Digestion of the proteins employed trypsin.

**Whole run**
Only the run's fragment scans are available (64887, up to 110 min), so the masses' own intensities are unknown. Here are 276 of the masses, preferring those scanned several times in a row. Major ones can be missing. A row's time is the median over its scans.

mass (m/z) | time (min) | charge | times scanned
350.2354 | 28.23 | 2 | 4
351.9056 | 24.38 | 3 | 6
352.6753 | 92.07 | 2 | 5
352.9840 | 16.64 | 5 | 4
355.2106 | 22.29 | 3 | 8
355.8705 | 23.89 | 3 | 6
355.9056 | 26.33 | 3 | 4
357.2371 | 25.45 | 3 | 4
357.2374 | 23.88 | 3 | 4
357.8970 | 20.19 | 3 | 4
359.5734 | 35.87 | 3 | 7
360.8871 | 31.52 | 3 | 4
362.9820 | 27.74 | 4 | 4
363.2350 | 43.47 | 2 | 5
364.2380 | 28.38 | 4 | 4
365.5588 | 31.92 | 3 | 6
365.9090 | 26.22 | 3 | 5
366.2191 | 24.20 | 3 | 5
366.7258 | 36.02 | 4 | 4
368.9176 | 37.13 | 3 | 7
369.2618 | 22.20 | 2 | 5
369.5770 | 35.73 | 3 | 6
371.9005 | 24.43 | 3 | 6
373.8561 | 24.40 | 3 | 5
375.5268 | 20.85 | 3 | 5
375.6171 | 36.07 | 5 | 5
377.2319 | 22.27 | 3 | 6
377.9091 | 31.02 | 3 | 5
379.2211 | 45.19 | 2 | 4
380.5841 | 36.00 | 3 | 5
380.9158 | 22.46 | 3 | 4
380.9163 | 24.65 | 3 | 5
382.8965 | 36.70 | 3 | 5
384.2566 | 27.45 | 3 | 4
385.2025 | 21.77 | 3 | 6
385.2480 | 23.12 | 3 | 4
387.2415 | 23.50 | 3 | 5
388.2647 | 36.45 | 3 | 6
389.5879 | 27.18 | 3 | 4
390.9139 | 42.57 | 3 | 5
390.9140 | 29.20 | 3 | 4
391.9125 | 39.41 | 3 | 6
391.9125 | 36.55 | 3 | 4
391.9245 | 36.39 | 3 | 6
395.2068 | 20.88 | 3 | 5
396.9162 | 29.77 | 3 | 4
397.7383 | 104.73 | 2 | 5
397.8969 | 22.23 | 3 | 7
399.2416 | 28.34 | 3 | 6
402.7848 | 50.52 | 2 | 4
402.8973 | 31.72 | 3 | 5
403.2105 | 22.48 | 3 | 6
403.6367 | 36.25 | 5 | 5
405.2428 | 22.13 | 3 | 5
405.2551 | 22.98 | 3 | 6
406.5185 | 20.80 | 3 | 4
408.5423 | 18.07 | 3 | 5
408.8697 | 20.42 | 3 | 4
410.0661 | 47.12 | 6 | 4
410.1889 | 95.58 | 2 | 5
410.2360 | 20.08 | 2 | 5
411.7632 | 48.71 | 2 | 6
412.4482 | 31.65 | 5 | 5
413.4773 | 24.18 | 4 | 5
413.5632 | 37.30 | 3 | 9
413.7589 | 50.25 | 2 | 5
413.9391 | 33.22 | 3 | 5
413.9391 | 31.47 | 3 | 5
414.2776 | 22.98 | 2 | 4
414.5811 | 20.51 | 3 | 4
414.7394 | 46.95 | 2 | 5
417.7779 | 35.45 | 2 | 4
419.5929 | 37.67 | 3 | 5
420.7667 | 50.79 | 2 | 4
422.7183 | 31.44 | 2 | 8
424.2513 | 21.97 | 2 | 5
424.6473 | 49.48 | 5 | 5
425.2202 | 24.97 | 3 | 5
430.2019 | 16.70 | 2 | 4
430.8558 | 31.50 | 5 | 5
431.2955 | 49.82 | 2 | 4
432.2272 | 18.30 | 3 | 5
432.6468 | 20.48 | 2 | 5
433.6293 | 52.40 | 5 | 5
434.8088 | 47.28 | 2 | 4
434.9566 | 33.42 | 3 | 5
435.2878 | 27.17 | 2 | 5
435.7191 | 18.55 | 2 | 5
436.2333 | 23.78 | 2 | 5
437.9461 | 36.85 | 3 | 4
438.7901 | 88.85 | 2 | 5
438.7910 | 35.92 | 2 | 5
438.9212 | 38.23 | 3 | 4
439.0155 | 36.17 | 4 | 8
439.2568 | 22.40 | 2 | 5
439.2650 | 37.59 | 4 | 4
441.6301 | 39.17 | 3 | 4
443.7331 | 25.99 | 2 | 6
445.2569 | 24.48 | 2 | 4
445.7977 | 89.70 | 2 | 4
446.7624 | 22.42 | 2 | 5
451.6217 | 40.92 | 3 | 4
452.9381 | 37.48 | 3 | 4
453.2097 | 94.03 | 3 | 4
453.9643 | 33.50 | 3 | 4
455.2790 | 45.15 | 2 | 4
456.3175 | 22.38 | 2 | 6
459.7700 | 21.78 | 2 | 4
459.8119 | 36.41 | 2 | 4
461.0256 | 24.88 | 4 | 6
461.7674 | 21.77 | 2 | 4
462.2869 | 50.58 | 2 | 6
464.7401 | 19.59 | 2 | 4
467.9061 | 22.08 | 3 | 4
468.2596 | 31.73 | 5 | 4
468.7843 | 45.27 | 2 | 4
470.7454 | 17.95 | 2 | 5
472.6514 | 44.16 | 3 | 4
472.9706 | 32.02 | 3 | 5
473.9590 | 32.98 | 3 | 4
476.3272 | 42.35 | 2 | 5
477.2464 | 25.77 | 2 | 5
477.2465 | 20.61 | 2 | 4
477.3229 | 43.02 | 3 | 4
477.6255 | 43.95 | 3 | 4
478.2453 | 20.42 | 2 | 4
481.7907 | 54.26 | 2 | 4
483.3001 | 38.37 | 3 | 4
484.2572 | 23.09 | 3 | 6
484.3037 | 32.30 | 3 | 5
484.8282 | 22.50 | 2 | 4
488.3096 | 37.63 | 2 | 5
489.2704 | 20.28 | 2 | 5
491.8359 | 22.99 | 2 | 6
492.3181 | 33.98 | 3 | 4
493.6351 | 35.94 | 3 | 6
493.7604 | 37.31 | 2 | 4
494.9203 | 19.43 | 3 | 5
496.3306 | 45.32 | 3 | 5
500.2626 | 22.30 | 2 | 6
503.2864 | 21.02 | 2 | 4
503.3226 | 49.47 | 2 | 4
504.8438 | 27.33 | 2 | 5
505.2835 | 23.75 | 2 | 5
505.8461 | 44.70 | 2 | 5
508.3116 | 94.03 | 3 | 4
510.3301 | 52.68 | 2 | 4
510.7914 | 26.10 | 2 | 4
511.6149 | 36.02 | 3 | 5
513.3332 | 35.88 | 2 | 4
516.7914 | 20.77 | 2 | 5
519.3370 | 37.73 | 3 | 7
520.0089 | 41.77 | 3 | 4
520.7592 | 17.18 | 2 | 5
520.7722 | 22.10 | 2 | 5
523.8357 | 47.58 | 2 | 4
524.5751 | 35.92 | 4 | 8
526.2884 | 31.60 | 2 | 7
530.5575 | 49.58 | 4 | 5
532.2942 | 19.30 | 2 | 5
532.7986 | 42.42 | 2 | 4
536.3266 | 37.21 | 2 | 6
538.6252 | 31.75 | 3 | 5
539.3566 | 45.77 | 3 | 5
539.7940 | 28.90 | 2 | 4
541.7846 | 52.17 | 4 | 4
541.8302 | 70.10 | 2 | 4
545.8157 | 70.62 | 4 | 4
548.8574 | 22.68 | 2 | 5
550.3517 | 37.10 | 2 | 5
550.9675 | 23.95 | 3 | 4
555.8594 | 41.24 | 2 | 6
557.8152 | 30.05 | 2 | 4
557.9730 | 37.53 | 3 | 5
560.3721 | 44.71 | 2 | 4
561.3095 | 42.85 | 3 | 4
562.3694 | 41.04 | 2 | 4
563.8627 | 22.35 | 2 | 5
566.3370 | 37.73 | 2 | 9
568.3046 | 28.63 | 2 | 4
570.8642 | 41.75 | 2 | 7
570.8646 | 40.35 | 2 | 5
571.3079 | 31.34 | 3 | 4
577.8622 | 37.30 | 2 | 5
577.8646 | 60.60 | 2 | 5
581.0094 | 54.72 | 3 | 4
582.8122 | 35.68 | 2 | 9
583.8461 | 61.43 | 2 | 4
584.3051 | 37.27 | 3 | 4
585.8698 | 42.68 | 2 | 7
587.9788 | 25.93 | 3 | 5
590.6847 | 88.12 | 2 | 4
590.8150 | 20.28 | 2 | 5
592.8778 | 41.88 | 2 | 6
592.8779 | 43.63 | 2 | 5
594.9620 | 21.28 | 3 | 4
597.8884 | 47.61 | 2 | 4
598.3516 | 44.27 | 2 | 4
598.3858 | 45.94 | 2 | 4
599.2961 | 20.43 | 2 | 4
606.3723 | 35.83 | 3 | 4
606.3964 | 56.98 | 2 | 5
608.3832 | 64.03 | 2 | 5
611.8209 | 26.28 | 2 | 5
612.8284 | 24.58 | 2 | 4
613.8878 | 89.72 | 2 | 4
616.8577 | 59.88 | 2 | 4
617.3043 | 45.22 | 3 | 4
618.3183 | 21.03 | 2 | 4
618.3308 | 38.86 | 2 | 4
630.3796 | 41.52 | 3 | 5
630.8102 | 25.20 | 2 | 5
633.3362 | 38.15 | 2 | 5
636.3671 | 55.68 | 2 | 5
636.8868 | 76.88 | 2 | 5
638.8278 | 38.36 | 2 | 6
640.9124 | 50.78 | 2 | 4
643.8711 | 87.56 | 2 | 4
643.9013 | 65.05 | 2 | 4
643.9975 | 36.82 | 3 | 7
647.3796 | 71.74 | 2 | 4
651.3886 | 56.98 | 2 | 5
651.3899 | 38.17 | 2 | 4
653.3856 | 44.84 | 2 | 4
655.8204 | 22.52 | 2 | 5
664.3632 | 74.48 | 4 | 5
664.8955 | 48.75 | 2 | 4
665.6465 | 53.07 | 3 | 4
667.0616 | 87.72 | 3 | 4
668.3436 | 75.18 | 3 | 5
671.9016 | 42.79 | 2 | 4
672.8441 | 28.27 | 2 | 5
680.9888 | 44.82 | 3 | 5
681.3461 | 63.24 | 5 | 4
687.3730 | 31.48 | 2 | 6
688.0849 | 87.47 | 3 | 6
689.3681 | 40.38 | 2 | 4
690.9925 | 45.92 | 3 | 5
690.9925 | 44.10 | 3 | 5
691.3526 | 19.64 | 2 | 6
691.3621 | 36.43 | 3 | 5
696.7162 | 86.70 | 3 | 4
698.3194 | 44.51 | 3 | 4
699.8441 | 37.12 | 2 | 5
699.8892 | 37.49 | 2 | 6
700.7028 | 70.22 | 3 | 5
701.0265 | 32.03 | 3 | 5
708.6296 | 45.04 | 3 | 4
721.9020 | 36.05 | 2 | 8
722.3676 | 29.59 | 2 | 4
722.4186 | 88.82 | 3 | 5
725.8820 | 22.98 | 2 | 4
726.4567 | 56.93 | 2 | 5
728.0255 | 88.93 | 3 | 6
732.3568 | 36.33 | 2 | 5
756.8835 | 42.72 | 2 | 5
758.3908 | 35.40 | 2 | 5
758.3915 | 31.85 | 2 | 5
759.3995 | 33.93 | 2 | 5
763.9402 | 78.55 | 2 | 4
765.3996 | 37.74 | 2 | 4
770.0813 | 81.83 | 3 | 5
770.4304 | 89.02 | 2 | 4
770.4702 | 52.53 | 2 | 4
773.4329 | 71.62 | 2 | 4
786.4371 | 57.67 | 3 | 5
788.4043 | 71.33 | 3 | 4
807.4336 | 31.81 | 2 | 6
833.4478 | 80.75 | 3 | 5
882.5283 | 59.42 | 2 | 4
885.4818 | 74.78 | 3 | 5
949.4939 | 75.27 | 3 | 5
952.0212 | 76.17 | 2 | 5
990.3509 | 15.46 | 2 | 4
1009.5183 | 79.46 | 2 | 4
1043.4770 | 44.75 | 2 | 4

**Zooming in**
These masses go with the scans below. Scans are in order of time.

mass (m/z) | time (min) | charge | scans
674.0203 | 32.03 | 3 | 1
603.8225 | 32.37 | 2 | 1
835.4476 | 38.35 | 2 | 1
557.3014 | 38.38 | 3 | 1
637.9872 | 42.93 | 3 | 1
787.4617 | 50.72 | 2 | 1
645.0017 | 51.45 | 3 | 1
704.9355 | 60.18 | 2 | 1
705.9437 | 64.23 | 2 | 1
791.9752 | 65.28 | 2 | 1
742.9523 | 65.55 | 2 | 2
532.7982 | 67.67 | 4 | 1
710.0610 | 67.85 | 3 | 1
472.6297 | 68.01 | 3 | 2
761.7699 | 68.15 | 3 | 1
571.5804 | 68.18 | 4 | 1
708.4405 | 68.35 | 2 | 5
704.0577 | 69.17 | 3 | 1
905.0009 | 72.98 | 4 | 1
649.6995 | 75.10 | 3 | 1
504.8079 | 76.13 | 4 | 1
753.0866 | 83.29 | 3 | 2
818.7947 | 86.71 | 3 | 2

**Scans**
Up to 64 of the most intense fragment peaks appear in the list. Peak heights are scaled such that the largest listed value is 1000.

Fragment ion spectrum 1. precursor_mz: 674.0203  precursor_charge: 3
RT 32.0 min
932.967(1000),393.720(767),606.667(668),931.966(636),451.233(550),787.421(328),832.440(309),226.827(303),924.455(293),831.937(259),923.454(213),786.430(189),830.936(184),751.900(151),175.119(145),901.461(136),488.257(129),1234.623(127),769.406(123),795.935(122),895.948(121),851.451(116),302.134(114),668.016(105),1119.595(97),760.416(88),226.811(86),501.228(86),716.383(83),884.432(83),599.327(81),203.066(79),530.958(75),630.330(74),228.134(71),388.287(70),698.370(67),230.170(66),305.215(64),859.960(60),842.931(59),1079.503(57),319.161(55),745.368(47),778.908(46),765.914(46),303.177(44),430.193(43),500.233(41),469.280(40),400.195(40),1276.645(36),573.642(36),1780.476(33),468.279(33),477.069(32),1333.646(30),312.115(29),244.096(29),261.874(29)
Fragment annotation: [(175.119, "y1"), (303.177, "y2"), (488.257, "y4"), (786.430, "y7"), (393.720, "y7²⁺"), (901.461, "y8"), (451.233, "y8²⁺"), (760.416, "y11²⁺"), (795.935, "y12²⁺"), (859.960, "y13²⁺"), (573.642, "y13³⁺"), (606.667, "y14³⁺"), (203.066, "b2"), (302.134, "b3"), (430.193, "b4"), (501.228, "b5"), (1119.595, "b8"), (1234.623, "b9"), (400.195, "y3-NH3"), (698.370, "y6-NH3"), (769.406, "y7-NH3"), (884.432, "y8-NH3"), (500.233, "y9-NH3²⁺"), (716.383, "y10-NH3²⁺"), (751.900, "y11-NH3²⁺"), (787.421, "y12-NH3²⁺"), (851.451, "y13-NH3²⁺"), (668.016, "precursor-H2O³⁺"), (228.134, "internal VQ"), (305.215, "intact tag")]
First choice: SDVQAAK(+304.21)DDAARANQR (secure)

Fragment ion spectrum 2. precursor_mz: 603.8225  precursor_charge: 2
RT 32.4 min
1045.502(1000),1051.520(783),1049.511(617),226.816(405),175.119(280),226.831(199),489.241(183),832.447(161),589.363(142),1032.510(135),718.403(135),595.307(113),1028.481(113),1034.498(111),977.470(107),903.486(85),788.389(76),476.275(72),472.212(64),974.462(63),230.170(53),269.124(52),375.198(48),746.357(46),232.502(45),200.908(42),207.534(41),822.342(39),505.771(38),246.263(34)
Fragment annotation: [(175.119, "y1"), (375.198, "y3"), (489.241, "y4"), (788.389, "y7"), (476.275, "b2"), (589.363, "b3"), (718.403, "b4"), (832.447, "b5"), (903.486, "b6"), (472.212, "y4-NH3"), (595.307, "precursor-NH3²⁺")]
First choice: (+304.21)-NGLENAER (secure)

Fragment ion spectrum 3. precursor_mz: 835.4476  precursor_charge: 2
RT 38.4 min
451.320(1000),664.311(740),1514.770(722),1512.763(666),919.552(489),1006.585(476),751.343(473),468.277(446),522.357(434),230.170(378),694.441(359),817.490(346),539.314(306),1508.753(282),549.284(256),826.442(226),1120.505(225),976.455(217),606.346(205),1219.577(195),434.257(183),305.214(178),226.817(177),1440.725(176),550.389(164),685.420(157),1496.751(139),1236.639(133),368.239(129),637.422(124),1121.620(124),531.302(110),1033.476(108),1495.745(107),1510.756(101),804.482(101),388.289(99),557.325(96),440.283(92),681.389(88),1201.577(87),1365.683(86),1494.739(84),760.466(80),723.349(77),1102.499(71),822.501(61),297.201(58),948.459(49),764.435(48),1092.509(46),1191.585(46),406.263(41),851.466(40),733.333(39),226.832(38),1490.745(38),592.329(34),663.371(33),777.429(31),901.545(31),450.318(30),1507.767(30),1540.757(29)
Fragment annotation: [(451.320, "y1"), (550.389, "y2"), (637.422, "y3"), (694.441, "y4"), (822.501, "y5"), (919.552, "y6"), (1006.585, "y7"), (1121.620, "y8"), (1236.639, "y9"), (434.257, "b1"), (549.284, "b2"), (664.311, "b3"), (751.343, "b4"), (976.455, "b6"), (1033.476, "b7"), (1120.505, "b8"), (1219.577, "b9"), (804.482, "y5-H2O"), (901.545, "y6-H2O"), (733.333, "b4-H2O"), (1102.499, "b8-H2O"), (406.263, "a1"), (723.349, "a4"), (948.459, "a6"), (1092.509, "a8"), (1191.585, "a9"), (826.442, "precursor-H2O²⁺"), (305.214, "intact tag")]
First choice: (+304.21)-EDDSPQGSVK(+304.21) (secure)

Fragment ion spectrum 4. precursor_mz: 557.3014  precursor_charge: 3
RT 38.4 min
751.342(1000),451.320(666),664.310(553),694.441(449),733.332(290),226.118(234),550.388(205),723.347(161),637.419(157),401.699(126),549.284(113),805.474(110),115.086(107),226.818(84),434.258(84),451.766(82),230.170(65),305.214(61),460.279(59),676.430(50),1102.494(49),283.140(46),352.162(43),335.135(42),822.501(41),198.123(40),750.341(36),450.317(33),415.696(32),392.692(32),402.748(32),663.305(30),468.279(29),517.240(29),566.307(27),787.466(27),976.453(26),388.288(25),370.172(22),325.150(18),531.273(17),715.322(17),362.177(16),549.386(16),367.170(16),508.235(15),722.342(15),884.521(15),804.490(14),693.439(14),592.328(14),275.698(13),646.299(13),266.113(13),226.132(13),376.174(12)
Same neutral mass as scan 3, in a different charge state and at about the same time. Shared peaks include scan 3's b3, b4, b6, y1, y2, y3, y4 and y5.
Fragment annotation: [(451.320, "y1"), (550.388, "y2"), (275.698, "y2²⁺"), (637.419, "y3"), (694.441, "y4"), (822.501, "y5"), (460.279, "y6²⁺"), (434.258, "b1"), (549.284, "b2"), (664.310, "b3"), (751.342, "b4"), (976.453, "b6"), (676.430, "y4-H2O"), (804.490, "y5-H2O"), (805.474, "y5-NH3"), (402.748, "y5-H2O²⁺"), (451.766, "y6-NH3²⁺"), (531.273, "b2-H2O"), (646.299, "b3-H2O"), (733.332, "b4-H2O"), (1102.494, "b8-H2O"), (723.347, "a4"), (198.123, "internal PQ-CO"), (226.118, "internal PQ"), (283.140, "internal PQG"), (370.172, "internal SPQG"), (305.214, "intact tag")]
First choice: (+304.21)-EDDSPQGSVK(+304.21) (secure)

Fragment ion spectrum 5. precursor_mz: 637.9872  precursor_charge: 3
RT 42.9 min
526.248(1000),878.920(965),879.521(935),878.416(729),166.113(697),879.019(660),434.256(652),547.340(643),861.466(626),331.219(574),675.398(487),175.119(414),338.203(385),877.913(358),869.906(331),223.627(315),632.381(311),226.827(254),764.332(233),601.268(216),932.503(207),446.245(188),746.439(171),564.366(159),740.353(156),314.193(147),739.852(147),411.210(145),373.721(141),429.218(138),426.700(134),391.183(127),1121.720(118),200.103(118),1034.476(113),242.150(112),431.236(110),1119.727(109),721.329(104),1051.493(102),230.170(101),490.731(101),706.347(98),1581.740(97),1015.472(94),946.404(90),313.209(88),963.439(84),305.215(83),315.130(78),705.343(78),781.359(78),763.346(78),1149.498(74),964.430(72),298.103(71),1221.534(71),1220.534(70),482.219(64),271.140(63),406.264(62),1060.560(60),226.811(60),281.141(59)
Fragment annotation: [(175.119, "y1"), (331.219, "y2"), (166.113, "y2²⁺"), (446.245, "y3"), (223.627, "y3²⁺"), (281.141, "y4²⁺"), (781.359, "y6"), (391.183, "y6²⁺"), (426.700, "y7²⁺"), (490.731, "y8²⁺"), (1051.493, "y9"), (526.248, "y9²⁺"), (739.852, "y13²⁺"), (434.256, "b1"), (547.340, "b2"), (675.398, "b3"), (746.439, "b4"), (861.466, "b5"), (932.503, "b6"), (1060.560, "b7"), (1581.740, "b12"), (313.209, "y2-H2O"), (314.193, "y2-NH3"), (429.218, "y3-NH3"), (601.268, "y5-NH3"), (763.346, "y6-H2O"), (764.332, "y6-NH3"), (482.219, "y8-NH3²⁺"), (1149.498, "y10-NH3"), (1220.534, "y11-NH3"), (406.264, "a1"), (200.103, "internal QA"), (242.150, "internal LQ"), (271.140, "internal AQA"), (315.130, "internal QAD"), (305.215, "intact tag"), (740.353, "y13²⁺ isotope"), (1221.534, "y11-NH3 isotope")]
First choice: (+304.21)-ELQADAQAYGDDRR (secure)

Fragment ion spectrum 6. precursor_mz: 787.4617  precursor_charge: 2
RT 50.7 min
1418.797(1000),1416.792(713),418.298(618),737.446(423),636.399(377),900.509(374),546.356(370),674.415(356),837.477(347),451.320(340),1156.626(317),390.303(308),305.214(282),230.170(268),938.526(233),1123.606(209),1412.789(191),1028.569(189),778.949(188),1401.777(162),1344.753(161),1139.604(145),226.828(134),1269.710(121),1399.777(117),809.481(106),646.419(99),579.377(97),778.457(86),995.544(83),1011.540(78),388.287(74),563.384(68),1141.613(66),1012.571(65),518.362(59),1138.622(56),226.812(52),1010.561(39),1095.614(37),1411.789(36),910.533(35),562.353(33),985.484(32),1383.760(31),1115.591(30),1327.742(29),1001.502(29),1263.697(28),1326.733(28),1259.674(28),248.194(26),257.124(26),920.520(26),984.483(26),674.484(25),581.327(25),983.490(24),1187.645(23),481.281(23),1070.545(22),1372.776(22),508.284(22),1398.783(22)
Fragment annotation: [(451.320, "y1"), (579.377, "y2"), (636.399, "y3"), (737.446, "y4"), (900.509, "y5"), (1028.569, "y6"), (1156.626, "y7"), (418.298, "b1"), (546.356, "b2"), (674.415, "b3"), (837.477, "b4"), (938.526, "b5"), (995.544, "b6"), (1123.606, "b7"), (562.353, "y2-NH3"), (1010.561, "y6-H2O"), (1011.540, "y6-NH3"), (1138.622, "y7-H2O"), (1139.604, "y7-NH3"), (920.520, "b5-H2O"), (390.303, "a1"), (518.362, "a2"), (646.419, "a3"), (809.481, "a4"), (910.533, "a5"), (1095.614, "a7"), (778.457, "precursor-H2O²⁺"), (778.949, "precursor-NH3²⁺"), (257.124, "internal QQ"), (305.214, "intact tag")]
First choice: (+304.21)-IQQYTGQK(+304.21) (secure)

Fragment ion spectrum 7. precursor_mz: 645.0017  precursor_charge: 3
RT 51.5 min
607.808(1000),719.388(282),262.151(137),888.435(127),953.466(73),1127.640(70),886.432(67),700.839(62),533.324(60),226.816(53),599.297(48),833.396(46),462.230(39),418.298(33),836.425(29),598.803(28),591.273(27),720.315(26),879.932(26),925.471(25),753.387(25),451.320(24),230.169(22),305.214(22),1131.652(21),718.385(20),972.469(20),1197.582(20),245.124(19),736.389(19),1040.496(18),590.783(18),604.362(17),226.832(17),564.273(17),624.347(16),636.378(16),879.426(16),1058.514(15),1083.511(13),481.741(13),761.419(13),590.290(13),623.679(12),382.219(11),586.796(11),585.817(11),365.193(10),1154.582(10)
Fragment annotation: [(262.151, "y2"), (462.230, "y4"), (591.273, "y5"), (720.315, "y6"), (833.396, "y7"), (607.808, "y10²⁺"), (700.839, "y12²⁺"), (418.298, "b1"), (533.324, "b2"), (604.362, "b3"), (719.388, "b4"), (736.389, "b10²⁺"), (836.425, "b12²⁺"), (245.124, "y2-NH3"), (972.469, "y8-NH3"), (1197.582, "y10-NH3"), (598.803, "y10-H2O²⁺"), (599.297, "y10-NH3²⁺"), (382.219, "internal PQR"), (624.347, "internal PQRLE"), (753.387, "internal PQRLEE"), (305.214, "intact tag")]
First choice: (+304.21)-IDADPQRLEEAESR (secure)

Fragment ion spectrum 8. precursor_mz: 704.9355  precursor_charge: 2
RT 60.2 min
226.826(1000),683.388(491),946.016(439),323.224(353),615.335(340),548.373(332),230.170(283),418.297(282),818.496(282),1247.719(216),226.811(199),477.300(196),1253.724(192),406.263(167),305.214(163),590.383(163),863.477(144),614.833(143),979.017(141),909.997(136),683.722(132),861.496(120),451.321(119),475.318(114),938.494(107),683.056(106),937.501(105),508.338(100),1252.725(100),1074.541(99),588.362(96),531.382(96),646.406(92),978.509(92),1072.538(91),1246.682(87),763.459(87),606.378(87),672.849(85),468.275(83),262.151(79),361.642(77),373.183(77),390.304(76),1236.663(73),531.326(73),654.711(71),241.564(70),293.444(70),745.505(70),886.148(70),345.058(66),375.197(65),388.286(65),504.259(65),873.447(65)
Fragment annotation: [(451.321, "y1"), (548.373, "y2"), (763.459, "y5"), (418.297, "b1"), (531.382, "b2"), (646.406, "b3"), (861.496, "b6"), (390.304, "a1"), (305.214, "intact tag")]
First choice: (+304.21)-LLDGSAPK(+304.21) (probable)

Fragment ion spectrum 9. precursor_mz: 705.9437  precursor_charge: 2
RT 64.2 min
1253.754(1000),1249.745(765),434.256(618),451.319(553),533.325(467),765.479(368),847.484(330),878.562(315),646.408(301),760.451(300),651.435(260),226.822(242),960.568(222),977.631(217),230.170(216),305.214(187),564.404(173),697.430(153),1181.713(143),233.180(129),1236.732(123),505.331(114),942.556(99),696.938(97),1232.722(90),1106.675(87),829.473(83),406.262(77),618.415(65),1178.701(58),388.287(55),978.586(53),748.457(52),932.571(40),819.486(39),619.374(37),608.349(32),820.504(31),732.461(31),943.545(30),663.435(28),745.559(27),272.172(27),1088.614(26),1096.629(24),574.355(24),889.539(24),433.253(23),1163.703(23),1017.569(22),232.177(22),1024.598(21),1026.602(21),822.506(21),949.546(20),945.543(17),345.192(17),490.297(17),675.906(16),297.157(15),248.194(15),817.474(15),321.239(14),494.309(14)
Fragment annotation: [(451.319, "y1"), (564.404, "y2"), (651.435, "y3"), (765.479, "y4"), (878.562, "y5"), (977.631, "y6"), (434.256, "b1"), (533.325, "b2"), (646.408, "b3"), (760.451, "b4"), (847.484, "b5"), (960.568, "b6"), (748.457, "y4-NH3"), (829.473, "b5-H2O"), (942.556, "b6-H2O"), (943.545, "b6-NH3"), (406.262, "a1"), (505.331, "a2"), (618.415, "a3"), (732.461, "a4"), (819.486, "a5"), (932.571, "a6"), (696.938, "precursor-H2O²⁺"), (697.430, "precursor-NH3²⁺"), (305.214, "intact tag")]
First choice: (+304.21)-EVLNSLK(+304.21) (secure)

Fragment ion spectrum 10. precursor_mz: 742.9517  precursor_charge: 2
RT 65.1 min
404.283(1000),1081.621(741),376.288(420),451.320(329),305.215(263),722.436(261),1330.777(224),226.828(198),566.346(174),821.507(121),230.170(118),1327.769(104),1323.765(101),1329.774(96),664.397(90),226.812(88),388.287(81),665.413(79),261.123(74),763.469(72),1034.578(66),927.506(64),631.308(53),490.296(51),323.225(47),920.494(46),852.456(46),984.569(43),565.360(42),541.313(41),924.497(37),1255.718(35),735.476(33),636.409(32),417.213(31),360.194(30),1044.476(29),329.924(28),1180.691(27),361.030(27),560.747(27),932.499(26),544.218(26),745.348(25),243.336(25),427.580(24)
Fragment annotation: [(451.320, "y1"), (566.346, "y2"), (665.413, "y3"), (722.436, "y4"), (821.507, "y5"), (984.569, "y6"), (1081.621, "y7"), (541.313, "y7²⁺"), (404.283, "b1"), (664.397, "b3"), (763.469, "b4"), (1034.578, "b7"), (376.288, "a1"), (636.409, "a3"), (735.476, "a4"), (261.123, "internal PY"), (360.194, "internal PYV"), (417.213, "internal PYVG"), (631.308, "internal PYVGVD"), (305.215, "intact tag")]
First choice: (+304.21)-VPYVGVDK(+304.21) (secure)

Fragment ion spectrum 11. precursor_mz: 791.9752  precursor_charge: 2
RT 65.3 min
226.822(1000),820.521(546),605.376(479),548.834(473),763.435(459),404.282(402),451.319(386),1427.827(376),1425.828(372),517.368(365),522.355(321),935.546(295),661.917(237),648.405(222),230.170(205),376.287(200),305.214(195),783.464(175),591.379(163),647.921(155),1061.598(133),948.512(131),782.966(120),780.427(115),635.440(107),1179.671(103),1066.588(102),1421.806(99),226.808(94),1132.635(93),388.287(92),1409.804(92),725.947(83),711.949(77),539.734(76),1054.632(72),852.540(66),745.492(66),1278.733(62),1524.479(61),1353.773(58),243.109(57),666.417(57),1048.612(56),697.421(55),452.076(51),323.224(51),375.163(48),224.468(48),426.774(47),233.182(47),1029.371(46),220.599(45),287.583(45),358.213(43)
Fragment annotation: [(451.319, "y1"), (522.355, "y2"), (635.440, "y3"), (820.521, "y5"), (935.546, "y6"), (1066.588, "y7"), (1179.671, "y8"), (404.282, "b1"), (517.368, "b2"), (648.405, "b3"), (763.435, "b4"), (948.512, "b6"), (1061.598, "b7"), (1132.635, "b8"), (745.492, "y4-H2O"), (376.287, "a1"), (782.966, "precursor-H2O²⁺"), (783.464, "precursor-NH3²⁺"), (305.214, "intact tag")]
First choice: (+304.21)-VLMN(+0.98)GQIAK(+304.21) (secure)

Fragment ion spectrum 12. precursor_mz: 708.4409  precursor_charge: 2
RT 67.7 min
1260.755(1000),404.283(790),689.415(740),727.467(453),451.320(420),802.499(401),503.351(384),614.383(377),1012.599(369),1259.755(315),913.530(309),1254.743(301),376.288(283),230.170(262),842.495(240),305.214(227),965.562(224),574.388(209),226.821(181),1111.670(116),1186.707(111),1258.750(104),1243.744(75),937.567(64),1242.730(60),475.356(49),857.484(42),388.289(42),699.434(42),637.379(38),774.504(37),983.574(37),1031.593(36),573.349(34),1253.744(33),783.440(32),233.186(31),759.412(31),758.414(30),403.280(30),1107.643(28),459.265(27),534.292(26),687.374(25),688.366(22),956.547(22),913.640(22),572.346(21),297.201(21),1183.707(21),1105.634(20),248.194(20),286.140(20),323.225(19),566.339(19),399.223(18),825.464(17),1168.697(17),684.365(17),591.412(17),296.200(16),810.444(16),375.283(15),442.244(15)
Fragment annotation: [(451.320, "y1"), (614.383, "y2"), (727.467, "y3"), (842.495, "y4"), (913.530, "y5"), (1012.599, "y6"), (404.283, "b1"), (503.351, "b2"), (574.388, "b3"), (689.415, "b4"), (802.499, "b5"), (965.562, "b6"), (825.464, "y4-NH3"), (376.288, "a1"), (475.356, "a2"), (774.504, "a5"), (937.567, "a6"), (699.434, "precursor-H2O²⁺"), (286.140, "internal VAD"), (399.223, "internal VADL"), (305.214, "intact tag")]
First choice: (+304.21)-VVADLYK(+304.21) (secure)

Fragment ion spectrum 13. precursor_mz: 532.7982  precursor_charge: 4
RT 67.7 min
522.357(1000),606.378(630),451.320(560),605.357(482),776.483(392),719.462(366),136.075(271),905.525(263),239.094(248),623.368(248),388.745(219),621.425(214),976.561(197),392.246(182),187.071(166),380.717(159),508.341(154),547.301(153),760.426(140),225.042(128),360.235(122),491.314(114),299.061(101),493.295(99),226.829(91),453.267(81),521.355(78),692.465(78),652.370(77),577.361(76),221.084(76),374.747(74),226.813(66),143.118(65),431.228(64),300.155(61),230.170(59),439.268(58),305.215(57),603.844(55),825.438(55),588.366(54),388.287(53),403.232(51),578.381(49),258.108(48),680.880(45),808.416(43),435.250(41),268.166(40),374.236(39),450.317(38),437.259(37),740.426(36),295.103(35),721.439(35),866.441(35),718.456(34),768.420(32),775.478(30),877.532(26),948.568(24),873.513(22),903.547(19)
Fragment annotation: [(451.320, "y1"), (508.341, "y2"), (623.368, "y3"), (760.426, "y4"), (380.717, "y4²⁺"), (873.513, "y5"), (437.259, "y5²⁺"), (547.301, "y7²⁺"), (603.844, "y8²⁺"), (652.370, "y9²⁺"), (435.250, "y9³⁺"), (680.880, "y10²⁺"), (392.246, "b1"), (491.314, "b2"), (605.357, "b3"), (768.420, "b4"), (825.438, "b5"), (808.416, "b5-NH3"), (577.361, "a3"), (740.426, "a4"), (268.166, "internal GPL"), (431.228, "internal YGPL"), (136.075, "Imm-Y"), (305.215, "intact tag")]
First choice: (+304.21)-SVNYGPLGYIHN(+0.98)GK(+304.21) (secure)

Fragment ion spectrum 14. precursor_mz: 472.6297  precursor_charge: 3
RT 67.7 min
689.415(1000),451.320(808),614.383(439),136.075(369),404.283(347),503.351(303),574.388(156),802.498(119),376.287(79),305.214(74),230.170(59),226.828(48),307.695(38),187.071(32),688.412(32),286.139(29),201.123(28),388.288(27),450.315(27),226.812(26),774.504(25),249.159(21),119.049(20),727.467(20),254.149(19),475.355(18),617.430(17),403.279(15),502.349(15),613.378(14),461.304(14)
The same neutral mass as scan 12, at another charge and at about the same time. Recurring here: that scan's b1, b2, b3, b4, b5, y1, y2 and y3.
Fragment annotation: [(451.320, "y1"), (614.383, "y2"), (307.695, "y2²⁺"), (727.467, "y3"), (404.283, "b1"), (503.351, "b2"), (574.388, "b3"), (689.415, "b4"), (802.498, "b5"), (376.287, "a1"), (475.355, "a2"), (774.504, "a5"), (187.071, "internal AD"), (286.139, "internal VAD"), (136.075, "Imm-Y"), (305.214, "intact tag")]
First choice: (+304.21)-VVADLYK(+304.21) (secure)

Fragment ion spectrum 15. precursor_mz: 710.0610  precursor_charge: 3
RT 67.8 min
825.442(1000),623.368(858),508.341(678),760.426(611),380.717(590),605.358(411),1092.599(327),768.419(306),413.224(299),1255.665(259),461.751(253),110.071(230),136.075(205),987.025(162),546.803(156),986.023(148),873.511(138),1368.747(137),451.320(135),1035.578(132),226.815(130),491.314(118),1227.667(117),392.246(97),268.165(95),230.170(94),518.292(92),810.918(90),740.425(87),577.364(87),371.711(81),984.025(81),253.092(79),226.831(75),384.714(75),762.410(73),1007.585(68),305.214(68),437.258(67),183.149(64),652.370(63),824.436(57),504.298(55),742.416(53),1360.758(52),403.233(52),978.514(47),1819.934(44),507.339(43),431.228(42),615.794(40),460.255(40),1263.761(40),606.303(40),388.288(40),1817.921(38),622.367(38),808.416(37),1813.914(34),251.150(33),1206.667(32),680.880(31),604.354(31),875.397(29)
The same neutral mass as scan 13, in a different charge state and at about the same time. The peaks in common include scan 13's y2, y3, y4, y4²⁺, y5, y5²⁺, y9²⁺ and y10²⁺.
Fragment annotation: [(451.320, "y1"), (508.341, "y2"), (623.368, "y3"), (760.426, "y4"), (380.717, "y4²⁺"), (873.511, "y5"), (437.258, "y5²⁺"), (652.370, "y9²⁺"), (1360.758, "y10"), (680.880, "y10²⁺"), (762.410, "y11²⁺"), (392.246, "b1"), (491.314, "b2"), (605.358, "b3"), (768.419, "b4"), (825.442, "b5"), (1035.578, "b7"), (1092.599, "b8"), (1255.665, "b9"), (1368.747, "b10"), (810.918, "b12²⁺"), (742.416, "y4-H2O"), (808.416, "b5-NH3"), (577.364, "a3"), (740.425, "a4"), (1007.585, "a7"), (1227.667, "a9"), (251.150, "internal IH"), (253.092, "internal HN(+0.98)"), (268.165, "internal GPL"), (431.228, "internal YGPL"), (110.071, "Imm-H"), (136.075, "Imm-Y"), (305.214, "intact tag")]
First choice: (+304.21)-SVNYGPLGYIHN(+0.98)GK(+304.21) (secure)

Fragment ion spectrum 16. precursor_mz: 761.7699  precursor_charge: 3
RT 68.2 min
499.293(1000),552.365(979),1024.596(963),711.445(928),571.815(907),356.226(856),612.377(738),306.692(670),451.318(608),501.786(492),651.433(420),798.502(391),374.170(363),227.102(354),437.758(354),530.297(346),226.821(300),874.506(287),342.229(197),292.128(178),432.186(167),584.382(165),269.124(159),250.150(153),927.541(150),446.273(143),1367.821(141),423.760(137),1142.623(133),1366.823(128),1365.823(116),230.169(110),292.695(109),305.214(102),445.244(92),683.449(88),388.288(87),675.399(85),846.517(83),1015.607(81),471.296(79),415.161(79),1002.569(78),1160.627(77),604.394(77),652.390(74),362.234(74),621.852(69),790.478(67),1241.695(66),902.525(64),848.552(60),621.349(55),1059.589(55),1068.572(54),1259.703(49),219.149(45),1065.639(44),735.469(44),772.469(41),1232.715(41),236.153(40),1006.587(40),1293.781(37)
Fragment annotation: [(451.318, "y1"), (552.365, "y2"), (651.433, "y3"), (798.502, "y4"), (927.541, "y5"), (1024.596, "y6"), (362.234, "b1"), (499.293, "b2"), (250.150, "b2²⁺"), (612.377, "b3"), (306.692, "b3²⁺"), (711.445, "b4"), (356.226, "b4²⁺"), (874.506, "b5"), (437.758, "b5²⁺"), (1002.569, "b6"), (501.786, "b6²⁺"), (1059.589, "b7"), (530.297, "b7²⁺"), (1160.627, "b8"), (1259.703, "b9"), (1006.587, "y6-H2O"), (1142.623, "b8-H2O"), (571.815, "b8-H2O²⁺"), (1241.695, "b9-H2O"), (621.349, "b9-H2O²⁺"), (471.296, "a2"), (584.382, "a3"), (683.449, "a4"), (846.517, "a5"), (227.102, "internal PE"), (292.128, "internal YQ"), (374.170, "internal PEF"), (305.214, "intact tag"), (621.852, "b9-H2O²⁺ isotope")]
First choice: (+304.21)-GHIVYQGTVPEFVTK(+304.21) (secure)
Apparently also in the isolation window: (+304.21)-QIELNIGK(+304.21), 2+, precursor 761.97. Ions: b3 675.399, y4 735.469, y5 848.552, b5 902.525, b6 1015.607

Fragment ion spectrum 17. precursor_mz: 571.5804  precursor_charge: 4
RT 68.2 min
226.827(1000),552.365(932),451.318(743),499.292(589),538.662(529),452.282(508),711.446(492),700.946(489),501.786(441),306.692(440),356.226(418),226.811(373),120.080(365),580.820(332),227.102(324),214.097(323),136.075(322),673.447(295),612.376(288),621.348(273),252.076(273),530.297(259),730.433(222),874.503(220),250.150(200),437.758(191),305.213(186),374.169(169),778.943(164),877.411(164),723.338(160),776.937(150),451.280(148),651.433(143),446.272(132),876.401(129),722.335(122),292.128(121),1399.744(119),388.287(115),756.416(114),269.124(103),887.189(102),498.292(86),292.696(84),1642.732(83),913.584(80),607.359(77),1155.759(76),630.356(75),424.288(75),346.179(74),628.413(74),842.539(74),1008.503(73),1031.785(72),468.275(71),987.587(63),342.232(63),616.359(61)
The same neutral mass as scan 16, at another charge and at about the same time. Recurring here: that scan's b4²⁺, b5, b5²⁺, b6²⁺, b7²⁺, y1, y2 and y3.
Fragment annotation: [(451.318, "y1"), (552.365, "y2"), (651.433, "y3"), (499.292, "b2"), (250.150, "b2²⁺"), (612.376, "b3"), (306.692, "b3²⁺"), (711.446, "b4"), (356.226, "b4²⁺"), (874.503, "b5"), (437.758, "b5²⁺"), (501.786, "b6²⁺"), (530.297, "b7²⁺"), (580.820, "b8²⁺"), (630.356, "b9²⁺"), (621.348, "b9-H2O²⁺"), (227.102, "internal PE"), (292.128, "internal YQ"), (374.169, "internal PEF"), (120.080, "Imm-F"), (136.075, "Imm-Y"), (305.213, "intact tag")]
First choice: (+304.21)-GHIVYQGTVPEFVTK(+304.21) (secure)

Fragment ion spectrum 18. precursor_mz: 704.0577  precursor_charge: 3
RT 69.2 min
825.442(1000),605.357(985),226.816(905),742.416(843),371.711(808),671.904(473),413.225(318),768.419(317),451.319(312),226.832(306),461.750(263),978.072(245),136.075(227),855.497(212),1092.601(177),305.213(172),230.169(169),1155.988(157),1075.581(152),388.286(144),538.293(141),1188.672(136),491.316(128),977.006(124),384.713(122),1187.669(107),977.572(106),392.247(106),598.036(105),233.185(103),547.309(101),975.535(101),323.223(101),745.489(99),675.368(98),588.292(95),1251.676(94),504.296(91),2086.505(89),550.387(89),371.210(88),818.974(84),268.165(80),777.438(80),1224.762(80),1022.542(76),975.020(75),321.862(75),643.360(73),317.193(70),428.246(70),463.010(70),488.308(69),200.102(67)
Compared with scan 15, this peptide measures about 18.01 Da lighter. The peaks in common include scan 15's b1, b2, b3, b4, b5, b8 and y1. Moved by the same mass, divided by the ion's charge: scan 15's y4 to 742.416, y4²⁺ to 371.711, y5 to 855.497, y5²⁺ to 428.246, y9²⁺ to 643.360.
Fragment annotation: [(451.319, "y1"), (742.416, "y4"), (371.711, "y4²⁺"), (855.497, "y5"), (428.246, "y5²⁺"), (1075.581, "y7"), (538.293, "y7²⁺"), (1188.672, "y8"), (643.360, "y9²⁺"), (392.247, "b1"), (491.316, "b2"), (605.357, "b3"), (768.419, "b4"), (825.442, "b5"), (1092.601, "b8"), (268.165, "internal GPL"), (136.075, "Imm-Y"), (305.213, "intact tag")]
First choice: (+304.21)-SVNYGPLGYIHN(-17.03)GK(+304.21) (favoured)

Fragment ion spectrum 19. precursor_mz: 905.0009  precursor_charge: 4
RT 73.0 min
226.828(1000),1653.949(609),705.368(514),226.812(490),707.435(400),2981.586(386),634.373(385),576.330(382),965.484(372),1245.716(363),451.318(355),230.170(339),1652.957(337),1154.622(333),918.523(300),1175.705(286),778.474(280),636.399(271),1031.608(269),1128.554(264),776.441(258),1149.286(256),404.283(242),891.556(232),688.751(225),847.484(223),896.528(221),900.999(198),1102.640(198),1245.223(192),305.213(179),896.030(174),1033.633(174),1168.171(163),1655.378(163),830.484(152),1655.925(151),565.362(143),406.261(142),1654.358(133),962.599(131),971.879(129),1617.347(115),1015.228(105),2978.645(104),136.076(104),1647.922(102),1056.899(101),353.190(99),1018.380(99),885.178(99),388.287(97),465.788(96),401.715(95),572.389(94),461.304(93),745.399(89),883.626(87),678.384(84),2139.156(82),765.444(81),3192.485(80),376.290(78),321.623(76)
Fragment annotation: [(451.318, "y1"), (883.626, "y2"), (572.389, "y4²⁺"), (688.751, "y9³⁺"), (1245.223, "y13²⁺"), (830.484, "y13³⁺"), (404.283, "b1"), (461.304, "b2"), (576.330, "b3"), (705.368, "b4"), (965.484, "b6"), (1128.554, "b7"), (376.290, "a1"), (136.076, "Imm-Y"), (305.213, "intact tag"), (1245.716, "y13²⁺ isotope")]
First choice: (+304.21)-VGDEPYYPVNDNK(+304.21)NMELFK(+304.21)K(+304.21) (secure)
Apparently also in the isolation window: (+304.21)-TLDAAAALAAANK(+304.21), 2+, precursor 905.04. Ions: y2 565.362, b3 634.373, y3 636.399, y4 707.435, b5 776.441, y5 778.474, b6 847.484, y6 891.556, b7 918.523, y7 962.599, b8 1031.608, y8 1033.633, b9 1102.640, y10 1175.705

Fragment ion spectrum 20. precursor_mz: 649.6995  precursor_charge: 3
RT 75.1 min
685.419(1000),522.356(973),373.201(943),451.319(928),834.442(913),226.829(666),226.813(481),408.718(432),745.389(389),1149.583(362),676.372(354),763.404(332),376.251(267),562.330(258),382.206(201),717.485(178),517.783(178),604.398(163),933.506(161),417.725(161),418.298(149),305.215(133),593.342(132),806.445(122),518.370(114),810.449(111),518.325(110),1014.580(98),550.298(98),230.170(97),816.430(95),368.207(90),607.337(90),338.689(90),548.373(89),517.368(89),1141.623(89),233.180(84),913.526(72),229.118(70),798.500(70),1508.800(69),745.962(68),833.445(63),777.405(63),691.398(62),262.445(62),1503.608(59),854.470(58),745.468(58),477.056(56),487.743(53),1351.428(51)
Fragment annotation: [(451.319, "y1"), (522.356, "y2"), (685.419, "y3"), (798.500, "y4"), (913.526, "y5"), (1014.580, "y6"), (376.251, "b1"), (562.330, "b2"), (676.372, "b3"), (763.404, "b4"), (834.442, "b5"), (933.506, "b6"), (1149.583, "b8"), (745.389, "b4-H2O"), (816.430, "b5-H2O"), (806.445, "a5"), (229.118, "internal DI"), (305.215, "intact tag")]
First choice: (+304.21)-AWNSAVTDIYAK(+304.21) (secure)

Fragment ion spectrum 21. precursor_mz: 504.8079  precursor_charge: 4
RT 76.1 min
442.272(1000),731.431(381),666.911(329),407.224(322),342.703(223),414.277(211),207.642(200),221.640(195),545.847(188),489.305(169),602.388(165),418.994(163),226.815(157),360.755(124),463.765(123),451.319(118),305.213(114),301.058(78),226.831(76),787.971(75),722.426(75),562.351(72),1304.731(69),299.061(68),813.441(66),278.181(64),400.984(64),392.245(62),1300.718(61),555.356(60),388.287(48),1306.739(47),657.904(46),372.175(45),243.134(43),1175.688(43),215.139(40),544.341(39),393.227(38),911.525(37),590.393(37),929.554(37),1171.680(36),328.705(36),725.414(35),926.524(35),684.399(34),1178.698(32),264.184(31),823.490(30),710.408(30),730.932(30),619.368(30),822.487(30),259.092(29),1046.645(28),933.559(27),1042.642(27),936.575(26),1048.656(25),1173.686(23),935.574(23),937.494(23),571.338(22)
Fragment annotation: [(451.319, "y1"), (360.755, "y3²⁺"), (489.305, "y5²⁺"), (545.847, "y6²⁺"), (602.388, "y7²⁺"), (666.911, "y8²⁺"), (731.431, "y9²⁺"), (787.971, "y10²⁺"), (442.272, "b1"), (221.640, "b1²⁺"), (555.356, "b2"), (278.181, "b2²⁺"), (684.399, "b3"), (342.703, "b3²⁺"), (813.441, "b4"), (407.224, "b4²⁺"), (926.524, "b5"), (463.765, "b5²⁺"), (590.393, "y2-NH3"), (657.904, "y8-H2O²⁺"), (722.426, "y9-H2O²⁺"), (414.277, "a1"), (215.139, "internal IE-CO"), (243.134, "internal IE"), (259.092, "internal EE"), (372.175, "internal IEE"), (305.213, "intact tag")]
First choice: (+304.21)-HIEELIQELRK(+304.21) (secure)

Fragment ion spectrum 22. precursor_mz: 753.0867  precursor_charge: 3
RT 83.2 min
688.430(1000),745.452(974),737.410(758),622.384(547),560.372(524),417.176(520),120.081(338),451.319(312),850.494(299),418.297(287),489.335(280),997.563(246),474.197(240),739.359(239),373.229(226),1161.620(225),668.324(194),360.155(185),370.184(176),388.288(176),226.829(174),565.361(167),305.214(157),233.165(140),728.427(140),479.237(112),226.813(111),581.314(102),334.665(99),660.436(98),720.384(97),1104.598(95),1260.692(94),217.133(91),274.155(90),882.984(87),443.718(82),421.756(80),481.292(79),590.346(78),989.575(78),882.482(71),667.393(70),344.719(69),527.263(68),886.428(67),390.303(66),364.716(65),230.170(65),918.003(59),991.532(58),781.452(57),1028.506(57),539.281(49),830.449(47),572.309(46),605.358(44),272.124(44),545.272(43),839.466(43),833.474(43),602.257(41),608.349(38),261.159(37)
Fragment annotation: [(451.319, "y1"), (565.361, "y2"), (622.384, "y3"), (737.410, "y4"), (850.494, "y5"), (997.563, "y6"), (418.297, "b1"), (489.335, "b2"), (560.372, "b3"), (688.430, "b4"), (745.452, "b5"), (989.575, "b7"), (1104.598, "b8"), (1161.620, "b9"), (1260.692, "b10"), (605.358, "y3-NH3"), (720.384, "y4-NH3"), (833.474, "y5-NH3"), (728.427, "b5-NH3"), (390.303, "a1"), (660.436, "a4"), (233.165, "internal FI-CO"), (261.159, "internal FI"), (272.124, "internal DGV"), (360.155, "internal PFD"), (417.176, "internal GPFD"), (120.081, "Imm-F"), (305.214, "intact tag")]
First choice: (+304.21)-IAAQGPFDGVFIDGNK(+304.21) (secure)

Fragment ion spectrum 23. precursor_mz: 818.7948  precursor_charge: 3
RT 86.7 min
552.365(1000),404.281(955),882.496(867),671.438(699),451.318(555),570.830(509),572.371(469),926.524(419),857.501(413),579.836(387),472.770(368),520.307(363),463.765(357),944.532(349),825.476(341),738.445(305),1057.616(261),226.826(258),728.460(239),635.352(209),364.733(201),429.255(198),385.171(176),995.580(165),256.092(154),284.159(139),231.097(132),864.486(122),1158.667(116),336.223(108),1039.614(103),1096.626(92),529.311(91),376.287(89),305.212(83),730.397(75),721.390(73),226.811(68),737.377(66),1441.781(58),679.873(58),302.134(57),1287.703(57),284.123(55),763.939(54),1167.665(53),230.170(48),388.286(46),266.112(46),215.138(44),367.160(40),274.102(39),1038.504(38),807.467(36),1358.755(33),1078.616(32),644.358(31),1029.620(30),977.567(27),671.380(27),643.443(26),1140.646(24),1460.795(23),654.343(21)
Fragment annotation: [(451.318, "y1"), (552.365, "y2"), (738.445, "y3"), (825.476, "y4"), (882.496, "y5"), (995.580, "y6"), (1096.626, "y7"), (1167.665, "y8"), (404.281, "b1"), (572.371, "b3"), (671.438, "b4"), (728.460, "b5"), (857.501, "b6"), (944.532, "b7"), (1057.616, "b8"), (1158.667, "b9"), (1287.703, "b10"), (807.467, "y4-H2O"), (864.486, "y5-H2O"), (977.567, "y6-H2O"), (1078.616, "y7-H2O"), (926.524, "b7-H2O"), (1039.614, "b8-H2O"), (1140.646, "b9-H2O"), (1441.781, "b12-H2O"), (376.287, "a1"), (643.443, "a4"), (1029.620, "a8"), (215.138, "internal IT"), (231.097, "internal TE"), (256.092, "internal GES-H2O"), (274.102, "internal GES"), (284.123, "internal TEA-H2O"), (302.134, "internal TEA"), (305.212, "intact tag")]
First choice: (+304.21)-VPAVGESITEATIGSWTK(+304.21) (secure)

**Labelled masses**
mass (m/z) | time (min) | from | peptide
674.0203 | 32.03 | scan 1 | SDVQAAK(+304.21)DDAARANQR
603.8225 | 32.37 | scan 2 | (+304.21)-NGLENAER
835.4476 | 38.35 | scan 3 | (+304.21)-EDDSPQGSVK(+304.21)
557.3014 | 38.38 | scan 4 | (+304.21)-EDDSPQGSVK(+304.21)
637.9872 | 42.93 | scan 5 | (+304.21)-ELQADAQAYGDDRR
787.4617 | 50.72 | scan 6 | (+304.21)-IQQYTGQK(+304.21)
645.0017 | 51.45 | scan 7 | (+304.21)-IDADPQRLEEAESR
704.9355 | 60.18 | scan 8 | (+304.21)-LLDGSAPK(+304.21)
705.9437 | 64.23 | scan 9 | (+304.21)-EVLNSLK(+304.21)
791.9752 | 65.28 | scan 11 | (+304.21)-VLMN(+0.98)GQIAK(+304.21)
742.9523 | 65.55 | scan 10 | (+304.21)-VPYVGVDK(+304.21)
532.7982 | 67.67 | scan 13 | (+304.21)-SVNYGPLGYIHN(+0.98)GK(+304.21)
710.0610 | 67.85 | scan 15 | (+304.21)-SVNYGPLGYIHN(+0.98)GK(+304.21)
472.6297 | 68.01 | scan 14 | (+304.21)-VVADLYK(+304.21)
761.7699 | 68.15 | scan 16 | (+304.21)-GHIVYQGTVPEFVTK(+304.21)
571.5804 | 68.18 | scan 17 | (+304.21)-GHIVYQGTVPEFVTK(+304.21)
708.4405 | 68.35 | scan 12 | (+304.21)-VVADLYK(+304.21)
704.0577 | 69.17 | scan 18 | (+304.21)-SVNYGPLGYIHN(-17.03)GK(+304.21) (uncertain)
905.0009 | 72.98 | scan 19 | (+304.21)-VGDEPYYPVNDNK(+304.21)NMELFK(+304.21)K(+304.21)
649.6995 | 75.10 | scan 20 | (+304.21)-AWNSAVTDIYAK(+304.21)
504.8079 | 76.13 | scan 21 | (+304.21)-HIEELIQELRK(+304.21)
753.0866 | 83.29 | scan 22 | (+304.21)-IAAQGPFDGVFIDGNK(+304.21)
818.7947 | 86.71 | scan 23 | (+304.21)-VPAVGESITEATIGSWTK(+304.21)